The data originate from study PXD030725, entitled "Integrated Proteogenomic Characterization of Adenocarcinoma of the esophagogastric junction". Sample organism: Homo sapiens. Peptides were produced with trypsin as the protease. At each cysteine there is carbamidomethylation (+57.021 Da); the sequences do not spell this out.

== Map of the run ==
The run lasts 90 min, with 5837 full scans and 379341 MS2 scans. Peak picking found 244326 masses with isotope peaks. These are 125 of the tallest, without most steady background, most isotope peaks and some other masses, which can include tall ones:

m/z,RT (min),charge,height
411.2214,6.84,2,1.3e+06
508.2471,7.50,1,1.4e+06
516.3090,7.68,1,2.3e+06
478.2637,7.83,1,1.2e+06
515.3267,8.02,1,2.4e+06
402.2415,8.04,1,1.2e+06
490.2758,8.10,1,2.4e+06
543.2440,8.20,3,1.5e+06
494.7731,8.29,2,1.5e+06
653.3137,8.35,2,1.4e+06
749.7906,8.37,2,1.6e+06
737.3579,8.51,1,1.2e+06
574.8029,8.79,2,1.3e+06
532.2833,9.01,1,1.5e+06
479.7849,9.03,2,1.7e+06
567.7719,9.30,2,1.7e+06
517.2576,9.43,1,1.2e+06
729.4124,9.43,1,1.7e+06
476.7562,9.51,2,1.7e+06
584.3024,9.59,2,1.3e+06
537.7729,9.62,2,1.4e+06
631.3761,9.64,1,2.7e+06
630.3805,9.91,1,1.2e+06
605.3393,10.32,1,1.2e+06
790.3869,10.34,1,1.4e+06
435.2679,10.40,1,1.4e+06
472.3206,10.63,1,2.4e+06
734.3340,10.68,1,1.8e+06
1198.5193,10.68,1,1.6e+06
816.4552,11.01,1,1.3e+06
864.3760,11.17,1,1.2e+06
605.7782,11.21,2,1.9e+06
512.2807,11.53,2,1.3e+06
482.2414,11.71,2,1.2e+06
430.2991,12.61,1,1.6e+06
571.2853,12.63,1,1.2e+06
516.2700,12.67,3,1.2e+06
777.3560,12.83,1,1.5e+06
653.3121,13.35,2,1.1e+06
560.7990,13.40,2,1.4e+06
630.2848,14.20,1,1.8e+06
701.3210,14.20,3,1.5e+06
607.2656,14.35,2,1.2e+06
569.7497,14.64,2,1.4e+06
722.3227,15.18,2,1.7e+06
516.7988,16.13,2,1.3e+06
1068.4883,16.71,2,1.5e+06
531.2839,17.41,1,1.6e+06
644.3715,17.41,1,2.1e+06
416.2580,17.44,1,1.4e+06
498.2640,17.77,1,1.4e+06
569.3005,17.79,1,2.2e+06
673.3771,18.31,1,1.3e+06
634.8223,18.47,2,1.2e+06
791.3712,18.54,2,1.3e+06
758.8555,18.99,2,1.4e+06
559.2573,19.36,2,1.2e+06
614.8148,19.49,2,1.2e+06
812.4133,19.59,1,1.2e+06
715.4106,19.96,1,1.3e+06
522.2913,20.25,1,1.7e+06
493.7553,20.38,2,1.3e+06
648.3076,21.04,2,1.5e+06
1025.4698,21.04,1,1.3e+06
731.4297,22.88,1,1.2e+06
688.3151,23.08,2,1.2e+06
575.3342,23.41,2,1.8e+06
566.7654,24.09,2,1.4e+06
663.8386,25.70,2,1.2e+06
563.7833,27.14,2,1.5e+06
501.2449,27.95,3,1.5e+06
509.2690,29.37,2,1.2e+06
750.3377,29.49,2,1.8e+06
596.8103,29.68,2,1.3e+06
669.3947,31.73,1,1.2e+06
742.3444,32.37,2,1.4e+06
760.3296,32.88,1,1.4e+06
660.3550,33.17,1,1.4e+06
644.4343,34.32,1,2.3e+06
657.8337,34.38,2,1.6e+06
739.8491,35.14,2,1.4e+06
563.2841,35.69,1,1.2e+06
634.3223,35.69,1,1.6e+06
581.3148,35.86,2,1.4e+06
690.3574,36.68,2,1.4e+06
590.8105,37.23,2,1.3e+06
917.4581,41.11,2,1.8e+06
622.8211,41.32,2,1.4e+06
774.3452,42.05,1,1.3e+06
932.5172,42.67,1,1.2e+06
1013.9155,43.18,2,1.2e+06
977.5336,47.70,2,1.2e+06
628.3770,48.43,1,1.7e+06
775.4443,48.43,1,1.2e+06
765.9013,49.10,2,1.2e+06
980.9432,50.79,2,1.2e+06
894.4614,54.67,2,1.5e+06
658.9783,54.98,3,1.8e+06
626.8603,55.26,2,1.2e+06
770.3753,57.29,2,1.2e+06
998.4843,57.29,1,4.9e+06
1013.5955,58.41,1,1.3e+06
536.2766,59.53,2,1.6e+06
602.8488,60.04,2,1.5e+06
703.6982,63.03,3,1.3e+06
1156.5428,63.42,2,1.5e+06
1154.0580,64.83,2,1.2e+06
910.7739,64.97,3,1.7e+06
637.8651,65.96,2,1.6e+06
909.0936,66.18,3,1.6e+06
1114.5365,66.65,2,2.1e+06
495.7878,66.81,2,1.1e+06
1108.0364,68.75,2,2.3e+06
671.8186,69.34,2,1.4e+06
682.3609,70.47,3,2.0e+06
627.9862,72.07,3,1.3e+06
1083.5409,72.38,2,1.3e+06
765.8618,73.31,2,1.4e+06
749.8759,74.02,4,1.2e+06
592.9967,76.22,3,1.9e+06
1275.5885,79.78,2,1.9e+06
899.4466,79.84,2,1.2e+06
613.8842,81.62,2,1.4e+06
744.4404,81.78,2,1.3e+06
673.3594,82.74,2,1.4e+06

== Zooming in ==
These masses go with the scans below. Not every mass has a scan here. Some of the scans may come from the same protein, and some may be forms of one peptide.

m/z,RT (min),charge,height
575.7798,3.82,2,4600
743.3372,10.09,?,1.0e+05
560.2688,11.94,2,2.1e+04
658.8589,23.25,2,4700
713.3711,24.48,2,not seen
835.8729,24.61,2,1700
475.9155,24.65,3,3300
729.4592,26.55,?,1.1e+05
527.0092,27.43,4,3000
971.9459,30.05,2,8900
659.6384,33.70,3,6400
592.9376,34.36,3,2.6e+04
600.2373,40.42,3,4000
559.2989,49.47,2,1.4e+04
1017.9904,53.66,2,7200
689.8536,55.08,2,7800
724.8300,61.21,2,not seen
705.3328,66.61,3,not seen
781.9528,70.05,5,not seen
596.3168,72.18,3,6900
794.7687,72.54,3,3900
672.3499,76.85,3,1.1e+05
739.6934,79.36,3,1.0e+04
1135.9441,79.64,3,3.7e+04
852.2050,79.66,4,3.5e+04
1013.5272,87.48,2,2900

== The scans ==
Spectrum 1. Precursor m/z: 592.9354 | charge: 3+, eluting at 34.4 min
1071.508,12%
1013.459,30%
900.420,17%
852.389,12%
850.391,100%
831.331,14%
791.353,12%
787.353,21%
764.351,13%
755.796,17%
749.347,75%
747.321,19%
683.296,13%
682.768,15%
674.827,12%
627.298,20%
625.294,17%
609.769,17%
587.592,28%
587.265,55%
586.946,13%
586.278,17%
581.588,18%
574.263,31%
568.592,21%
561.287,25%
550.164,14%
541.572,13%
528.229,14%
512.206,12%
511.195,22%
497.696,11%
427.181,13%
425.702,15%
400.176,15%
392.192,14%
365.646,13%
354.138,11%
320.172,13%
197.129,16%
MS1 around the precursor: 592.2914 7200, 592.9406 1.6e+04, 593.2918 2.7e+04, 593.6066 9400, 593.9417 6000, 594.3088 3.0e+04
Peak identities: y5 at 561.29; y7 +GM at 749.35; y8 +T at 850.39; y8++ at 425.70; y9 +Y at 1013.46; y11++ +VH at 625.29; y12++ +V at 674.83; b5 at 528.23; b6 +V at 627.30; b7 +H at 764.35; b14++ at 787.35; b5-NH3 at 511.20; b7-NH3 at 747.32; p-H2O+++ at 586.95; p-NH3+++ at 587.27
Match: GQT(-h2o)CVVHYTGMLEDGK (fairly confident)
Source protein: Peptidyl-prolyl cis-trans isomerase FKBP1A (FKBP1A, P62942)

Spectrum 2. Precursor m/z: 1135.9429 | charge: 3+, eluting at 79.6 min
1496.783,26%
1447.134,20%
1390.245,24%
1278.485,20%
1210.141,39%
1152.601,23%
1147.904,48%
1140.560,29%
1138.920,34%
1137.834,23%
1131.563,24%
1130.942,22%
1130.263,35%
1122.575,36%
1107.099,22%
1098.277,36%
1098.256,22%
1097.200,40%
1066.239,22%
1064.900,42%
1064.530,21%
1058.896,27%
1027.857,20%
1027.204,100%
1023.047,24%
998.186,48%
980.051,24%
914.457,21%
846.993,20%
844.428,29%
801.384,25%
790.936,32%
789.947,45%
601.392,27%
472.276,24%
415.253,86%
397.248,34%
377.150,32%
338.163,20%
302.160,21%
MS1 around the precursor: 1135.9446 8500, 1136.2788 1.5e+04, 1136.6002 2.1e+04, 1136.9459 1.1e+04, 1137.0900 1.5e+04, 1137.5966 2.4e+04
Peak identities: y5 at 601.39; y14++ at 789.95; y26++ at 1390.25; b4 at 415.25; b16++ at 801.38; b18++ +II at 914.46; b4-H2O at 397.25; p-NH3+++ at 1130.26
Match: LTISPDYAYGATGHPGIIPPHATLVFDVELLK (tentative)
Source protein: Peptidyl-prolyl cis-trans isomerase FKBP1A (FKBP1A, P62942) (or a close relative), if the peptide is right

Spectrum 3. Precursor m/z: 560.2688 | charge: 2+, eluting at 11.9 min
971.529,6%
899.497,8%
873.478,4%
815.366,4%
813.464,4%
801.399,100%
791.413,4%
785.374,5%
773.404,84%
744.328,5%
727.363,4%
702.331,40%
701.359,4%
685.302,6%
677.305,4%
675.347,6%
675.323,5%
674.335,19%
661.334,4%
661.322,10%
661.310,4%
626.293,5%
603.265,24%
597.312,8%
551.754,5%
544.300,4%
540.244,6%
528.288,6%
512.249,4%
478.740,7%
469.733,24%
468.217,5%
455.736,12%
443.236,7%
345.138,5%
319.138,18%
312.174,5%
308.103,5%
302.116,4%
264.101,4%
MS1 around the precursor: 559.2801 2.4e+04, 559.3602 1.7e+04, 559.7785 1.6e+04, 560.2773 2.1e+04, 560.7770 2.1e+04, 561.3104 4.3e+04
Peak identities: y2 +HY at 319.14; y5 +CVV at 677.31; b4 at 443.24; b5 +C at 603.27; b6 +V at 702.33; b7 +V at 801.40; b8++ +H at 469.73; b6-NH3 at 685.30; a6 at 674.34; a7 at 773.40; p-NH3++ at 551.75
Match: RGQTCVVHY (confident)
Source protein: Peptidyl-prolyl cis-trans isomerase FKBP1A (FKBP1A, P62942)

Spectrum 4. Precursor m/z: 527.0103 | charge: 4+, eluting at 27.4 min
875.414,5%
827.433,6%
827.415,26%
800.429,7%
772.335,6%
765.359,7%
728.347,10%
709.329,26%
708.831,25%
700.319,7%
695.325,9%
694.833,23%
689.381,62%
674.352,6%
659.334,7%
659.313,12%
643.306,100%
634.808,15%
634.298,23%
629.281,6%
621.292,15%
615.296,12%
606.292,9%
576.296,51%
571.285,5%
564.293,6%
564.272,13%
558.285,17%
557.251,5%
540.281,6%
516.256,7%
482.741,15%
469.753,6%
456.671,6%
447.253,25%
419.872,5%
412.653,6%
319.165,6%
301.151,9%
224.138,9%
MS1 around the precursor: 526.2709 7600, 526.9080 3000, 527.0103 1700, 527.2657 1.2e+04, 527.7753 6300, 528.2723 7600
Peak identities: y4 at 447.25; y5 +E at 576.30; y6 +L at 689.38; y10++ at 571.29; b5 at 629.28; b6 +V at 728.35; b7 +V at 827.42; b8++ +H at 482.74; b9++ +Y at 564.27; b11++ +TG at 643.31; b12++ +M at 708.83; b13++ +L at 765.36; y5-H2O at 558.29; b11-H2O++ at 634.30; b12-NH3++ at 700.32; int(DGK) at 301.15; b12++ 13C at 709.33
Match: (+26)-RGQTCVVHYTGMLEDGKK (leaning)
Source protein: Peptidyl-prolyl cis-trans isomerase FKBP1A (FKBP1A, P62942), if the peptide is right

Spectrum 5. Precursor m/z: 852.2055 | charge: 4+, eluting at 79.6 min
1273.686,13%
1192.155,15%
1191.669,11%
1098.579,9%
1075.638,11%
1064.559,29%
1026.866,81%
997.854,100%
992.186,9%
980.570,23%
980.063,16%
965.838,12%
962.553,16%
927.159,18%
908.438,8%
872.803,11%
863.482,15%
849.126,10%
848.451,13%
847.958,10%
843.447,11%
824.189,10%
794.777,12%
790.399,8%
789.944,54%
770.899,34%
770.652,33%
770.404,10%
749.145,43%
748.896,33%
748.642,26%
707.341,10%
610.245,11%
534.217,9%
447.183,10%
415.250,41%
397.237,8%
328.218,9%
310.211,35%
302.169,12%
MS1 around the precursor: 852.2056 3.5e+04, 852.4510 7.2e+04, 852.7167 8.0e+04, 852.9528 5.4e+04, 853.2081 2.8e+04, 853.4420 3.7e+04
Peak identities: y7 at 863.48; y8 +V at 962.55; y9 +L at 1075.64; y14++ at 789.94; y18++ at 980.06; y23++ at 1191.67; y23+++ at 794.78; y24+++ +Y at 849.13; y25+++ +A at 872.80; y26+++ +Y at 927.16; y28+++ +PD at 997.85; y29+++ +S at 1026.87; y29++++ at 770.40; y30+++ +I at 1064.56; b3 +LTI at 328.22; b4 +S at 415.25; b7 +PDY at 790.40; b25+++ at 848.45; b3-H2O at 310.21; b4-H2O at 397.24; p-NH3++++ at 847.96; int(TIS) at 302.17; int(PDYA) at 447.18; int(PDYAY) at 610.25; y29++++ 13C at 770.65; y29++++ 13C2 at 770.90; y18++ 13C at 980.57
Match: LTISPDYAYGATGHPGIIPPHATLVFDVELLK (fairly confident)
Source protein: Peptidyl-prolyl cis-trans isomerase FKBP1A (FKBP1A, P62942) (or a close relative)

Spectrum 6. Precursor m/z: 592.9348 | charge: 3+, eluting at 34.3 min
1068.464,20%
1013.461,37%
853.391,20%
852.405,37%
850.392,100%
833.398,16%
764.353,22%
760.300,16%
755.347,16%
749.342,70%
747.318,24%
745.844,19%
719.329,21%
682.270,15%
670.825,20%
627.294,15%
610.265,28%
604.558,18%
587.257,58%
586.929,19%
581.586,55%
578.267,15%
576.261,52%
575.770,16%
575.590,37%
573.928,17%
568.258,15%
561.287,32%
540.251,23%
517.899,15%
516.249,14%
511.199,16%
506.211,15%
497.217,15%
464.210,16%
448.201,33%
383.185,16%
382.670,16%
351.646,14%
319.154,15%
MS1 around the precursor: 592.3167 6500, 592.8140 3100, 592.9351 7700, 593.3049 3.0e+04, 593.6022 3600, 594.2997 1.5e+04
Peak identities: y4 at 448.20; y5 +L at 561.29; y7 +GM at 749.34; y8 +T at 850.39; y9 +Y at 1013.46; y10++ +H at 575.77; y15+++ at 573.93; b6 at 627.29; b7 +H at 764.35; b8++ +Y at 464.21; y13-H2O++ at 745.84; b5-NH3 at 511.20; b6-NH3 at 610.27; b7-NH3 at 747.32; b10-NH3 at 1068.46; p-H2O+++ at 586.93; p-NH3+++ at 587.26
Match: GQT(-h2o)CVVHYTGMLEDGK (doubtful)
Source protein: Peptidyl-prolyl cis-trans isomerase FKBP1A (FKBP1A, P62942), if the peptide is right

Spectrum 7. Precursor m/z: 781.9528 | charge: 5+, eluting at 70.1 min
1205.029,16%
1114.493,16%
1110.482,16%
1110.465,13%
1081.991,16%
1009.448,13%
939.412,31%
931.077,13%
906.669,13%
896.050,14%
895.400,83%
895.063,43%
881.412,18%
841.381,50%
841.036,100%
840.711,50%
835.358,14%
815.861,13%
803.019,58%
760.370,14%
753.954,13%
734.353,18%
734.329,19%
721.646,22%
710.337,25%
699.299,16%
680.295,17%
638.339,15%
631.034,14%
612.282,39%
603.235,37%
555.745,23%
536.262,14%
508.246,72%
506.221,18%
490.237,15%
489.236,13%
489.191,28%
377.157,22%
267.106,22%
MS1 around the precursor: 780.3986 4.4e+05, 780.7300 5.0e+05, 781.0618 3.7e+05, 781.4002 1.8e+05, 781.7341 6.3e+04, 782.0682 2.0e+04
Peak identities: y9 at 1114.49; y20+++ at 803.02; y21+++ +L at 840.71; y22+++ +Y at 895.06; b2 +EH at 267.11; b4 +QI at 508.25; b6 +PE at 734.35; b7 +F at 881.41; b9 +DN at 1110.48; b9++ at 555.75; b10++ +L at 612.28; b3-H2O at 377.16; b4-H2O at 490.24; int(DNLY) at 506.22; int(PEFDN) at 603.24; y22+++ 13C at 895.40
Match: EHQIPEFDNLYLDMNGIIHQCSHPNDDDVHFR (fairly confident)
Source protein: 5'-3' exoribonuclease 1 (XRN1, Q8IZH2)

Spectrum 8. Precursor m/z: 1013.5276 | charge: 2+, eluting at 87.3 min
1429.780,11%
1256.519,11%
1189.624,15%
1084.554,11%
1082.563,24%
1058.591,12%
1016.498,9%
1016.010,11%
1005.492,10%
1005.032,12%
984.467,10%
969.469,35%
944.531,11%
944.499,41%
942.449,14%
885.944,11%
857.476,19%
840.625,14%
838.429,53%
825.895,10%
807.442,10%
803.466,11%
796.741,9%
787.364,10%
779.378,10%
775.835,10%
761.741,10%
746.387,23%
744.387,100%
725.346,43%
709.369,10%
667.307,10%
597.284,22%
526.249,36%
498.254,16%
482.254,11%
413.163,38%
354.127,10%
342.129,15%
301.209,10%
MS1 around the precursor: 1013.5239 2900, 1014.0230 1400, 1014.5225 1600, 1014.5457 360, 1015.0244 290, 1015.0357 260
Peak identities: y7 at 744.39; y8 +I at 857.48; y9 +S at 944.50; y13 at 1429.78; y15++ +LA at 807.44; b3 +DPE at 342.13; b4 +A at 413.16; b5 +L at 526.25; b6 +A at 597.28; b7 +Q at 725.35; b8 +L at 838.43; b9 +M at 969.47; b10 +L at 1082.56; a5 at 498.25; p-NH3++ at 1005.03
Match: DPEALAQLMLSIPLTNDGK (confident)
Source protein: DCC-interacting protein 13-beta (APPL2, Q8NEU8)

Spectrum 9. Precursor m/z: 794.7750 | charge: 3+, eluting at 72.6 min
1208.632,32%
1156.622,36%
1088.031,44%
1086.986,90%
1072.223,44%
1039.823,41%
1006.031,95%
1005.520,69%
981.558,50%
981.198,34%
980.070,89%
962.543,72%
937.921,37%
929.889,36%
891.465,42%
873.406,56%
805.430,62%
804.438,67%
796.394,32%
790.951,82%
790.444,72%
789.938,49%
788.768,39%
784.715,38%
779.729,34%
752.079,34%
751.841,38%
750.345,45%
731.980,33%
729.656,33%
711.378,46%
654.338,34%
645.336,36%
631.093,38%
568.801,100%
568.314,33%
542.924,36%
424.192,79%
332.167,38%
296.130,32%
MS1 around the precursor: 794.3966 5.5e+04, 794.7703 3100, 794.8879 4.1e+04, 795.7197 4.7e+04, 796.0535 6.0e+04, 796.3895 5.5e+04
Against scan 5, the neutral mass is about 1023.49 Da lighter. Shared peaks include scan 5's y8, y14++ and y18++.
Peak identities: y8 at 962.54; y14++ at 789.94; y18++ at 980.07; b5 at 424.19; b9 at 804.44; b12++ +PPH at 568.31; b14++ +AT at 654.34; b18++ at 891.47; b20++ +VE at 1005.52; b14-H2O++ at 645.34; p-H2O+++ at 788.77; int(PPH) at 332.17; y14++ 13C at 790.44; y14++ 13C2 at 790.95
Match: GATGHPGIIPPHATLVFDVELLK (fairly confident)
Source protein: Peptidyl-prolyl cis-trans isomerase FKBP1A (FKBP1A, P62942) (or a close relative)

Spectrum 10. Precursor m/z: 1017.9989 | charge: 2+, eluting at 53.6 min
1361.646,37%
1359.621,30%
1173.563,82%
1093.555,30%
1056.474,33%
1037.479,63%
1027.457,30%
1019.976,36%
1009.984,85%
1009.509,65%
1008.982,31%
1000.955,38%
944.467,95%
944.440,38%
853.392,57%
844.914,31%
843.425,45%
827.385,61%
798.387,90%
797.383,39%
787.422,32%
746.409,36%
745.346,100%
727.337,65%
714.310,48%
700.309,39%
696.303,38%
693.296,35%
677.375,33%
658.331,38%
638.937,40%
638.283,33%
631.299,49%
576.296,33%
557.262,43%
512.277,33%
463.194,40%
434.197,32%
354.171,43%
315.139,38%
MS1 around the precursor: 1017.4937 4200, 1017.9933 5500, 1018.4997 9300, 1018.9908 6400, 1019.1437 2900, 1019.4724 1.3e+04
Peak identities: y7 at 797.38; y8 +F at 944.47; y10 +TQ at 1173.56; y5-NH3 at 638.28; y15-NH3++ at 843.43; b3-H2O at 315.14; b5-H2O at 557.26; b6-H2O at 658.33; b7-H2O at 745.35; p-H2O++ at 1008.98
Match: ANFELTSVTQFAAHQENK (tentative)
Source protein: DCC-interacting protein 13-beta (APPL2, Q8NEU8), if the peptide is right

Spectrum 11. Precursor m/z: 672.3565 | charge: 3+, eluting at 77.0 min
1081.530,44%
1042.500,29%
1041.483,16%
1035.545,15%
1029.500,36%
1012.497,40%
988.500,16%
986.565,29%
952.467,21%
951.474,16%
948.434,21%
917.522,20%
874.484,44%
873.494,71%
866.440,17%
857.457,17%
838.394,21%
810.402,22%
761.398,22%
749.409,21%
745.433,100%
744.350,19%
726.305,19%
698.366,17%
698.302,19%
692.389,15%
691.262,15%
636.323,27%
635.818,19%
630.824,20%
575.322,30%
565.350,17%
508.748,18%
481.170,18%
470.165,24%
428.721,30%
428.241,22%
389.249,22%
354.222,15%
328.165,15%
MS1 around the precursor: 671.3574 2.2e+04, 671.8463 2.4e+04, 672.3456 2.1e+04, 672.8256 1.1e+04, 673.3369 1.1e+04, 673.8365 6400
Peak identities: y3 +TIR at 389.25; y4 +W at 575.32; y6 +GL at 745.43; y7 +Q at 873.49; y8 +L at 986.57; y13++ at 749.41; b6++ at 328.17; b10 at 1029.50; b12++ +LQ at 635.82; y7-H2O++ at 428.24; y15-H2O++ at 857.46; b12++ 13C at 636.32
Match: SPVFSHLSSSLQGLWTIR (fairly confident)
Source protein: ATP-binding cassette sub-family C member 4 (ABCC4, O15439)

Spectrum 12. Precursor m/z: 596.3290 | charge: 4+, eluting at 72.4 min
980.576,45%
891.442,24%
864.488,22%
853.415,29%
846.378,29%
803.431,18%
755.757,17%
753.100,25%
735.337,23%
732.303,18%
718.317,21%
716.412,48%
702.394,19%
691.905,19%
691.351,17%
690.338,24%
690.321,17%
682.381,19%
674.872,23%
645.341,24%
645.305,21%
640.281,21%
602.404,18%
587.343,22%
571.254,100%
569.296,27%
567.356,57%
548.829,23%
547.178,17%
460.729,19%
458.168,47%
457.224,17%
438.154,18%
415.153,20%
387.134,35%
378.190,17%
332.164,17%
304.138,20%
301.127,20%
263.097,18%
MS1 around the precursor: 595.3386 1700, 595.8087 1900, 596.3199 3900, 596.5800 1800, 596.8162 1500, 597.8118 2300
Peak identities: no assignments
Match: unidentified

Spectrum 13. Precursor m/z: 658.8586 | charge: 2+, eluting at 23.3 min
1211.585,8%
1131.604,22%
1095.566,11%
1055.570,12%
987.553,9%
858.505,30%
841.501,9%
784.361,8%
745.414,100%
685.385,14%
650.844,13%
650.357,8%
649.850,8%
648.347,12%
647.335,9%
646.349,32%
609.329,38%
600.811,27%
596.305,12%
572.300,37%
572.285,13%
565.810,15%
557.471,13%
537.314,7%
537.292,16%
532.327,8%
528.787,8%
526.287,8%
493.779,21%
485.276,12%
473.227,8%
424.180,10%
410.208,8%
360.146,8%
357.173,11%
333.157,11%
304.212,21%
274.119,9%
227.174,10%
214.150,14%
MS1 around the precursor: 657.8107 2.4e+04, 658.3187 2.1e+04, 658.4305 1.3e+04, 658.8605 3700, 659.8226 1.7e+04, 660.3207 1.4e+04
Peak identities: y5 at 646.35; y6 +V at 745.41; y7 +I at 858.51; y8++ +Q at 493.78; y9++ +S at 537.29; y10++ +G at 565.81; y11++ +S at 609.33; b6 at 572.30; y8-NH3++ at 485.28; y9-H2O at 1055.57; y9-NH3++ at 528.79; y11-NH3++ at 600.81; p-H2O++ at 649.85; p-NH3++ at 650.36
Match: VSGSQIVDIDKR (confident)
Source protein: Gamma-aminobutyric acid receptor-associated protein-like 2 (GABARAPL2, P60520)

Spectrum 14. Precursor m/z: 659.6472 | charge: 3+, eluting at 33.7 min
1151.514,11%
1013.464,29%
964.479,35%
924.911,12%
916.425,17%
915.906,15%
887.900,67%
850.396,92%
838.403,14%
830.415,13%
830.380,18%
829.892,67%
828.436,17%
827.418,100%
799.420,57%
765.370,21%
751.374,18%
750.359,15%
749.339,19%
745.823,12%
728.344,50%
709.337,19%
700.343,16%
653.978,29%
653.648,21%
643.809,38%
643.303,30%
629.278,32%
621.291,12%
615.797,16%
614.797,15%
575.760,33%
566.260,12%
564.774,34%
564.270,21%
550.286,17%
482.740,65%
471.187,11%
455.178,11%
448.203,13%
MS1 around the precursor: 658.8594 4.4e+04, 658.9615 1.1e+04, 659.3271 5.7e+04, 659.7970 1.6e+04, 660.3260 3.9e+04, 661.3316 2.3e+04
Against scan 1, the neutral mass is about 200.14 Da heavier. Shared peaks include that scan's y7, y8 and y9. Shifted by that mass: that scan's b6 to 827.42 (b7 here), b7 to 964.48 (b8 here).
Peak identities: y4 at 448.20; y7 +GML at 749.34; y8 +T at 850.40; y9 +Y at 1013.46; y10++ +H at 575.76; b5 at 629.28; b6 +V at 728.34; b7 +V at 827.42; b8 +H at 964.48; b8++ at 482.74; b9++ +Y at 564.27; b10++ +T at 614.80; b11++ +G at 643.30; b13++ +ML at 765.37; b14++ +E at 829.89; b16++ +DG at 915.91; a7 at 799.42; p-H2O+++ at 653.65; p-NH3+++ at 653.98; b11++ 13C at 643.81
Match: (+26)-RGQTCVVHYTGMLEDGK (tentative)
Source protein: Peptidyl-prolyl cis-trans isomerase FKBP1A (FKBP1A, P62942), if the peptide is right

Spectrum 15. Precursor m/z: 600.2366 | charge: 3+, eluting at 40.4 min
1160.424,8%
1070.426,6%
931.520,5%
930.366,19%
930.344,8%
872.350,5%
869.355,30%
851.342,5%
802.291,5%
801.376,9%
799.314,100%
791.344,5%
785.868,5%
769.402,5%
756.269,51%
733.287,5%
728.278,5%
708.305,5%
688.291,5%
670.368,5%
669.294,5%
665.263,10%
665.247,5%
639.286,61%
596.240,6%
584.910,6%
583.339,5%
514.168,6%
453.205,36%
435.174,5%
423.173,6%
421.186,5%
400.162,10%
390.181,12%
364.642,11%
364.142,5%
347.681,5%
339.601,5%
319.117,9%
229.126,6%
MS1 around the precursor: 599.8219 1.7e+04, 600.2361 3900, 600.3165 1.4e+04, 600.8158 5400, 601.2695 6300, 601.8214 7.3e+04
Peak identities: y3 +YDR at 453.21; y4 +W at 639.29; y5 +C at 799.31; y5++ at 400.16; y6 +M at 930.37; b5 at 596.24; b6 +C at 756.27; b7 +L at 869.36; b9 +MC at 1160.42; b7-H2O at 851.34; b10-NH3++ at 665.25; a6 at 728.28; int(HSEC) at 514.17
Match: NQHSECLMCWYDR (confident)
Source protein: 5'-3' exoribonuclease 1 (XRN1, Q8IZH2)

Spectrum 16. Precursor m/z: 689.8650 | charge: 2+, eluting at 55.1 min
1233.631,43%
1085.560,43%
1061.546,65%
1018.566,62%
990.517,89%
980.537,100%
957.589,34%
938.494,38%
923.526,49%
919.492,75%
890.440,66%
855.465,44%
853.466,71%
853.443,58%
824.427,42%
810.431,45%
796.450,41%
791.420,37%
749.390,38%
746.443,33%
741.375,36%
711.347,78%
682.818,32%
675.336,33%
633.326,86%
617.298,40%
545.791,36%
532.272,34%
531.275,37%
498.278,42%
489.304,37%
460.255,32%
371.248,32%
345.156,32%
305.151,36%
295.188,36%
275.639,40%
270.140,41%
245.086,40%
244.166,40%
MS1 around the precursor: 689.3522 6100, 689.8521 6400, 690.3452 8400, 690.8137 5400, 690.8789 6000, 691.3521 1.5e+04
Peak identities: y6 at 796.45; y7 +G at 853.47; y8 +H at 990.52; y9 +A at 1061.55; y9++ at 531.28; y11++ +GF at 633.33; b7 at 711.35; b8 +I at 824.43; b9 +N at 938.49; b10 +F at 1085.56
Match: IGFAHGQINFFK (confident)
Source protein: DCC-interacting protein 13-beta (APPL2, Q8NEU8)

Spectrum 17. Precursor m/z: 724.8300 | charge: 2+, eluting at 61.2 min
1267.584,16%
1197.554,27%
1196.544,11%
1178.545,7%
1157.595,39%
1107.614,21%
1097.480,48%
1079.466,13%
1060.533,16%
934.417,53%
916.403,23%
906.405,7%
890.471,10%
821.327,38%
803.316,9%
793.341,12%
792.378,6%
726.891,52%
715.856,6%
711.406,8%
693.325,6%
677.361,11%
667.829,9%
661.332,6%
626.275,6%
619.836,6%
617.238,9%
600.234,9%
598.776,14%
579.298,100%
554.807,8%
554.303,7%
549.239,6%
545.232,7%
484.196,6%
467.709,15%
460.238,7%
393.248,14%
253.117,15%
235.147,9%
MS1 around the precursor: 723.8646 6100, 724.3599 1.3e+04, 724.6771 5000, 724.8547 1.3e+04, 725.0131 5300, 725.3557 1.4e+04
Peak identities: y2 +AY at 253.12; b5 at 617.24; b7 +GF at 821.33; b8 +L at 934.42; b8++ at 467.71; b9 +Y at 1097.48; b9++ at 549.24; b10 +V at 1196.54; b10++ at 598.78; b11 +A at 1267.58; b4-H2O at 484.20; b7-H2O at 803.32; b8-H2O at 916.40; b9-H2O at 1079.47; b10-H2O at 1178.55
Match: EKDEDGFLYVAY (confident)
Source protein: Gamma-aminobutyric acid receptor-associated protein-like 2 (GABARAPL2, P60520)

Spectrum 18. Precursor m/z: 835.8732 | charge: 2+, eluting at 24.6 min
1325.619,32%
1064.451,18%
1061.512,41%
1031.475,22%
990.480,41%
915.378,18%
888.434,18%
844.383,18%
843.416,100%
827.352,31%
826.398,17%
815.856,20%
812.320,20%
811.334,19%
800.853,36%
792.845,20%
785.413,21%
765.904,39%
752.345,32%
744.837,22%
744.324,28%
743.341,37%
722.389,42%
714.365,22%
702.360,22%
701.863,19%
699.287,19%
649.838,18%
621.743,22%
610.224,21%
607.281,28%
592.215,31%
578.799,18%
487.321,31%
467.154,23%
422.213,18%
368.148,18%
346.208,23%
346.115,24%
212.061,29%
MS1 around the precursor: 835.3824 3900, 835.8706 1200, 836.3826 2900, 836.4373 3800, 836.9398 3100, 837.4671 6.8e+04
Peak identities: y3 +AQK at 346.21; y5 +TC at 607.28; y7 +HV at 843.42; y7++ at 422.21; y8 +F at 990.48; y9 +A at 1061.51; y11 +YT at 1325.62; b3 +ANC at 346.12; b5 +YT at 610.22; b9 at 1064.45; b5-H2O at 592.22; p-NH3++ at 827.35
Match: ANCYTAFHVTCAQK (confident)
Source protein: Bromodomain-containing protein 1 (BRD1, O95696)

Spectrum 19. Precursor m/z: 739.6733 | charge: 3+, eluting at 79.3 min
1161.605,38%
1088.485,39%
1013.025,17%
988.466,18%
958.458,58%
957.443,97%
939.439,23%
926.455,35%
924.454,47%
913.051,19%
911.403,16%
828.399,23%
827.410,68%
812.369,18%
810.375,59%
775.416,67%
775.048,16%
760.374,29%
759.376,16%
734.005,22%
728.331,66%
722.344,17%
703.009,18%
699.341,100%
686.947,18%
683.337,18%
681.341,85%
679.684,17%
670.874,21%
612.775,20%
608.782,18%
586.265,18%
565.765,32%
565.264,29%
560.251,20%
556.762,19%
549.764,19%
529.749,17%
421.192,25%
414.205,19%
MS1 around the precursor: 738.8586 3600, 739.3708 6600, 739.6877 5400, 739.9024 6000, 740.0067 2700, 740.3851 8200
Peak identities: y3 +MDR at 421.19; y5 +FL at 681.34; y6 +E at 810.38; y7 +F at 957.44; y8 +M at 1088.49; b5 at 560.25; b7 +PA at 728.33; b8 +V at 827.41; b8++ at 414.21; b11++ +SQS at 565.26; y7-H2O at 939.44; b11-NH3++ at 556.76; p-NH3+++ at 734.01; b11++ 13C at 565.77
Match: KGDCVPAVSQSMFEFLMDR (fairly confident)
Source protein: Bromodomain-containing protein 1 (BRD1, O95696)

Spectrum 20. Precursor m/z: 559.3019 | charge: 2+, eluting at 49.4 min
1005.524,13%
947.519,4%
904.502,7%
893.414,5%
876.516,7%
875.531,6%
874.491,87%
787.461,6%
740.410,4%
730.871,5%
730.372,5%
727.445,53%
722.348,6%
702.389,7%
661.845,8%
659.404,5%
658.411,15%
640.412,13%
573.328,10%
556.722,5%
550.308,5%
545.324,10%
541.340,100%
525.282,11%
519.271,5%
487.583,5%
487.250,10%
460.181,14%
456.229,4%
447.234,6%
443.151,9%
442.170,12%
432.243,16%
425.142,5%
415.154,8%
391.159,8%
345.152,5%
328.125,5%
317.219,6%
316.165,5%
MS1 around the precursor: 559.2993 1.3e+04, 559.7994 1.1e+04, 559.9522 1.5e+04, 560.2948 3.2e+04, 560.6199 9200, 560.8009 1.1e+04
Peak identities: y5 at 541.34; y6 +V at 640.41; y7 +S at 727.45; b3 +ENF at 391.16; b4-H2O at 460.18; p-H2O++ at 550.31
Match: ENFSVPVGLR (leaning)
Source protein: 5'-3' exoribonuclease 1 (XRN1, Q8IZH2), if the peptide is right

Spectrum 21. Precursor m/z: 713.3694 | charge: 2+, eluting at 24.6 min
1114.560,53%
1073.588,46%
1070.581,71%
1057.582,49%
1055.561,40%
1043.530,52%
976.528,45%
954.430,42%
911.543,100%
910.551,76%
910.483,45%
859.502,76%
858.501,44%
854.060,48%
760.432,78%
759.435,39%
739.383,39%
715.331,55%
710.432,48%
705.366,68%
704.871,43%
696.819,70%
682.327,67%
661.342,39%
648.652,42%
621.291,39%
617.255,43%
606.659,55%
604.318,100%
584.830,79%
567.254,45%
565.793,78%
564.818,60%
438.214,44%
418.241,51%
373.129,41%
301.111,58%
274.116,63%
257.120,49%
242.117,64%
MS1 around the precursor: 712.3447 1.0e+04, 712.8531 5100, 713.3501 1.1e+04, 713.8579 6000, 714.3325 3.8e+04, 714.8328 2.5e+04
Peak identities: y6 at 710.43; y8 +TV at 910.55; y9 +C at 1070.58; y10++ +H at 604.32; b5 at 617.26; b9 at 1043.53; b10 +A at 1114.56; p-NH3++ at 704.87
Match: FAHCTVLTIAHR (confident)
Source protein: ATP-binding cassette sub-family C member 4 (ABCC4, O15439) (or a close relative)

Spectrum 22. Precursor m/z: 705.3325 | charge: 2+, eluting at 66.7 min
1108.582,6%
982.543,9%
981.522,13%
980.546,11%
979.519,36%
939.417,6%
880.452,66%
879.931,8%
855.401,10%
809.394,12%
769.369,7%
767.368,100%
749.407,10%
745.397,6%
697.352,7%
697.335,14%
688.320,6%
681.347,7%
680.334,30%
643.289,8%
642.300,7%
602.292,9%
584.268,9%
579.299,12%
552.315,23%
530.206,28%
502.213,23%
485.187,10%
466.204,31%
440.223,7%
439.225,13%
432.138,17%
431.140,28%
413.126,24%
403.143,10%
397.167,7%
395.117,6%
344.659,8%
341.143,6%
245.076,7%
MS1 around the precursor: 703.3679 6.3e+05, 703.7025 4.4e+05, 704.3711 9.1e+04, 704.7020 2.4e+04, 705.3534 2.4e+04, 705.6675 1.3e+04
Peak identities: y3 +HYF at 466.20; y5 +TL at 680.33; y6 +S at 767.37; y7 +I at 880.45; y8 +V at 979.52; b4 at 431.14; b5 +V at 530.21; b6 +I at 643.29; b4-H2O at 413.13; a4 at 403.14; a5 at 502.21; int(DE) at 245.08; int(STLH) at 439.23
Match: GDEEVISTLHYF (confident)
Source protein: DCC-interacting protein 13-beta (APPL2, Q8NEU8)

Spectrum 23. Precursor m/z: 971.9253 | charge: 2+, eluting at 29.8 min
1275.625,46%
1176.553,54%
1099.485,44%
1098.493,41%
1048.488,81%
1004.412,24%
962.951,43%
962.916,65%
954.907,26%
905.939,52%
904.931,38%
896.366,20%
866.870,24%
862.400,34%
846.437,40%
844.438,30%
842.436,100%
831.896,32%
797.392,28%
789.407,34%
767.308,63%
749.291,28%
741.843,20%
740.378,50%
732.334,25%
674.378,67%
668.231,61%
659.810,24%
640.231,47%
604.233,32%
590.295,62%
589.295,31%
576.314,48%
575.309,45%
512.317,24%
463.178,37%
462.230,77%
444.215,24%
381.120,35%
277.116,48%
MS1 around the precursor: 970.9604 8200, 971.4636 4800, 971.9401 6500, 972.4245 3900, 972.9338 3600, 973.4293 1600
Peak identities: y4 at 462.23; y5 +I at 575.31; y6 +V at 674.38; y7 +D at 789.41; y8 +G at 846.44; y10 +DS at 1048.49; y11 +Q at 1176.55; y12 +V at 1275.63; b3 +YGC at 381.12; b6 +TGE at 668.23; b7 +V at 767.31; y4-H2O at 444.22; b7-H2O at 749.29; p-H2O++ at 962.92
Match: YGCTGEVQDSGDVITEGR (confident)
Source protein: 5'-3' exoribonuclease 1 (XRN1, Q8IZH2)

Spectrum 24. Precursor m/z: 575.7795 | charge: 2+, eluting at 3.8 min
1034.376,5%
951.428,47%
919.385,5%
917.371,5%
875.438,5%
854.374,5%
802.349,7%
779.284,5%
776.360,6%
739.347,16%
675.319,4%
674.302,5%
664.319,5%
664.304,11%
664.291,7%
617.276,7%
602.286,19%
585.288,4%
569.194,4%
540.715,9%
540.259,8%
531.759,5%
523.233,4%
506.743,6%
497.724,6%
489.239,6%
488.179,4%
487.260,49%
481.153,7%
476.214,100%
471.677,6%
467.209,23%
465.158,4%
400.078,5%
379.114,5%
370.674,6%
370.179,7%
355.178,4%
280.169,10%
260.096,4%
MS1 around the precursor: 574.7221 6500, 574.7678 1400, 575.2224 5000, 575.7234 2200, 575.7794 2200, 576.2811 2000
Peak identities: y4 at 487.26; y5 +D at 602.29; y6 +H at 739.35; y6++ at 370.18; y7 +D at 854.37; y8 +P at 951.43; y8++ at 476.21; y9++ +K at 540.26; b6 at 664.30; y8-H2O++ at 467.21; y9-NH3++ at 531.76; b3-NH3 at 280.17
Match: AKPDHDPNTR (confident)
Source protein: 5'-3' exoribonuclease 1 (XRN1, Q8IZH2)

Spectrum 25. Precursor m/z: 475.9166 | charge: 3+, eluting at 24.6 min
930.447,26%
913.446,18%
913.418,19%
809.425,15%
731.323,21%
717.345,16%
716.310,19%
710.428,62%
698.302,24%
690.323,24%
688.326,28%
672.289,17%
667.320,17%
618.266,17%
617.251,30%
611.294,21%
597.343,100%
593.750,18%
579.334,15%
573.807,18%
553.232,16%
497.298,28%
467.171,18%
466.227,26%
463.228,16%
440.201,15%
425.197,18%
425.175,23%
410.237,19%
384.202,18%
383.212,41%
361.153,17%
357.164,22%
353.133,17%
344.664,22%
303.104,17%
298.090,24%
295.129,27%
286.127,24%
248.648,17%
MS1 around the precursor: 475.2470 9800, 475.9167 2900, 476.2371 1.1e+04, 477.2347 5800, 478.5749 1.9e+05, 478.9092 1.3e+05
Peak identities: y3 +AHR at 383.21; y4++ +I at 248.65; y5 +T at 597.34; y6 +L at 710.43; b5 at 617.25; b6 +V at 716.31; b8 +LT at 930.45; y5-H2O at 579.33; b6-H2O at 698.30; int(CTV) at 361.15
Match: FAHCTVLTIAHR (fairly confident)
Source protein: ATP-binding cassette sub-family C member 4 (ABCC4, O15439) (or a close relative)

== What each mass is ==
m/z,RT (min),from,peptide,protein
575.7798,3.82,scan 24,AKPDHDPNTR,XRN1
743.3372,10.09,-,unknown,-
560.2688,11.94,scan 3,RGQTCVVHY,FKBP1A
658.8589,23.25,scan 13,VSGSQIVDIDKR,GABARAPL2
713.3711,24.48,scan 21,FAHCTVLTIAHR,ABCC4 (or a close relative)
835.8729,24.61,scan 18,ANCYTAFHVTCAQK,BRD1
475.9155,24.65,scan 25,FAHCTVLTIAHR,ABCC4 (or a close relative)
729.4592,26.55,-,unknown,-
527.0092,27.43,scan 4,(+26)-RGQTCVVHYTGMLEDGKK (uncertain),"FKBP1A, if the peptide is right"
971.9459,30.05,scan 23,YGCTGEVQDSGDVITEGR,XRN1
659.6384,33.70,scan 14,(+26)-RGQTCVVHYTGMLEDGK (uncertain),"FKBP1A, if the peptide is right"
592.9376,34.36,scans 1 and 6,GQT(-h2o)CVVHYTGMLEDGK,FKBP1A
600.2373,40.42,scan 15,NQHSECLMCWYDR,XRN1
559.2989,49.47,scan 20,ENFSVPVGLR (uncertain),"XRN1, if the peptide is right"
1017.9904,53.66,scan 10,ANFELTSVTQFAAHQENK (uncertain),"APPL2, if the peptide is right"
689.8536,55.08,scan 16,IGFAHGQINFFK,APPL2
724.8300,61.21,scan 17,EKDEDGFLYVAY,GABARAPL2
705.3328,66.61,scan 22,GDEEVISTLHYF,APPL2
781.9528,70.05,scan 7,EHQIPEFDNLYLDMNGIIHQCSHPNDDDVHFR,XRN1
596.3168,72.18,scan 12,unknown,-
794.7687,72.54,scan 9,GATGHPGIIPPHATLVFDVELLK,FKBP1A (or a close relative)
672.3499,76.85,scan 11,SPVFSHLSSSLQGLWTIR,ABCC4
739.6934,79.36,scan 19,KGDCVPAVSQSMFEFLMDR,BRD1
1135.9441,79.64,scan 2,LTISPDYAYGATGHPGIIPPHATLVFDVELLK (uncertain),"FKBP1A (or a close relative), if the peptide is right"
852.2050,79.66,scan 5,LTISPDYAYGATGHPGIIPPHATLVFDVELLK,FKBP1A (or a close relative)
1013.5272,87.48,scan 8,DPEALAQLMLSIPLTNDGK,APPL2

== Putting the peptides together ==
- Scans 1, 3, 5 and 9: 4 peptides of Peptidyl-prolyl cis-trans isomerase FKBP1A (FKBP1A, P62942). These scans cover residues 19-35 and 75-106 of its 108 residues. 2 of the peptides could also come from a close relative. Scans 2, 4, 6 and 14 may belong here too.
- Scans 7, 15, 23 and 24: 4 peptides of 5'-3' exoribonuclease 1 (XRN1, Q8IZH2). These scans cover residues 23-54, 190-199, 593-605 and 867-884 of its 1706 residues. Scan 20 may belong here too.
- Scans 8, 16 and 22: 3 peptides of DCC-interacting protein 13-beta (APPL2, Q8NEU8). These scans cover residues 78-89, 201-212 and 621-639 of its 664 residues. Scan 10 may belong here too.
- Scans 11, 21 and 25: 2 peptides of ATP-binding cassette sub-family C member 4 (ABCC4, O15439). These scans cover residues 898-915 and 1223-1234 of its 1325 residues. 1 of the peptides could also come from a close relative.
- Scans 13 and 17: 2 peptides of Gamma-aminobutyric acid receptor-associated protein-like 2 (GABARAPL2, P60520). These scans cover residues 36-47 and 98-109 of its 117 residues.
- Scans 18 and 19: 2 peptides of Bromodomain-containing protein 1 (BRD1, O95696). These scans cover residues 174-192 and 344-357 of its 1058 residues.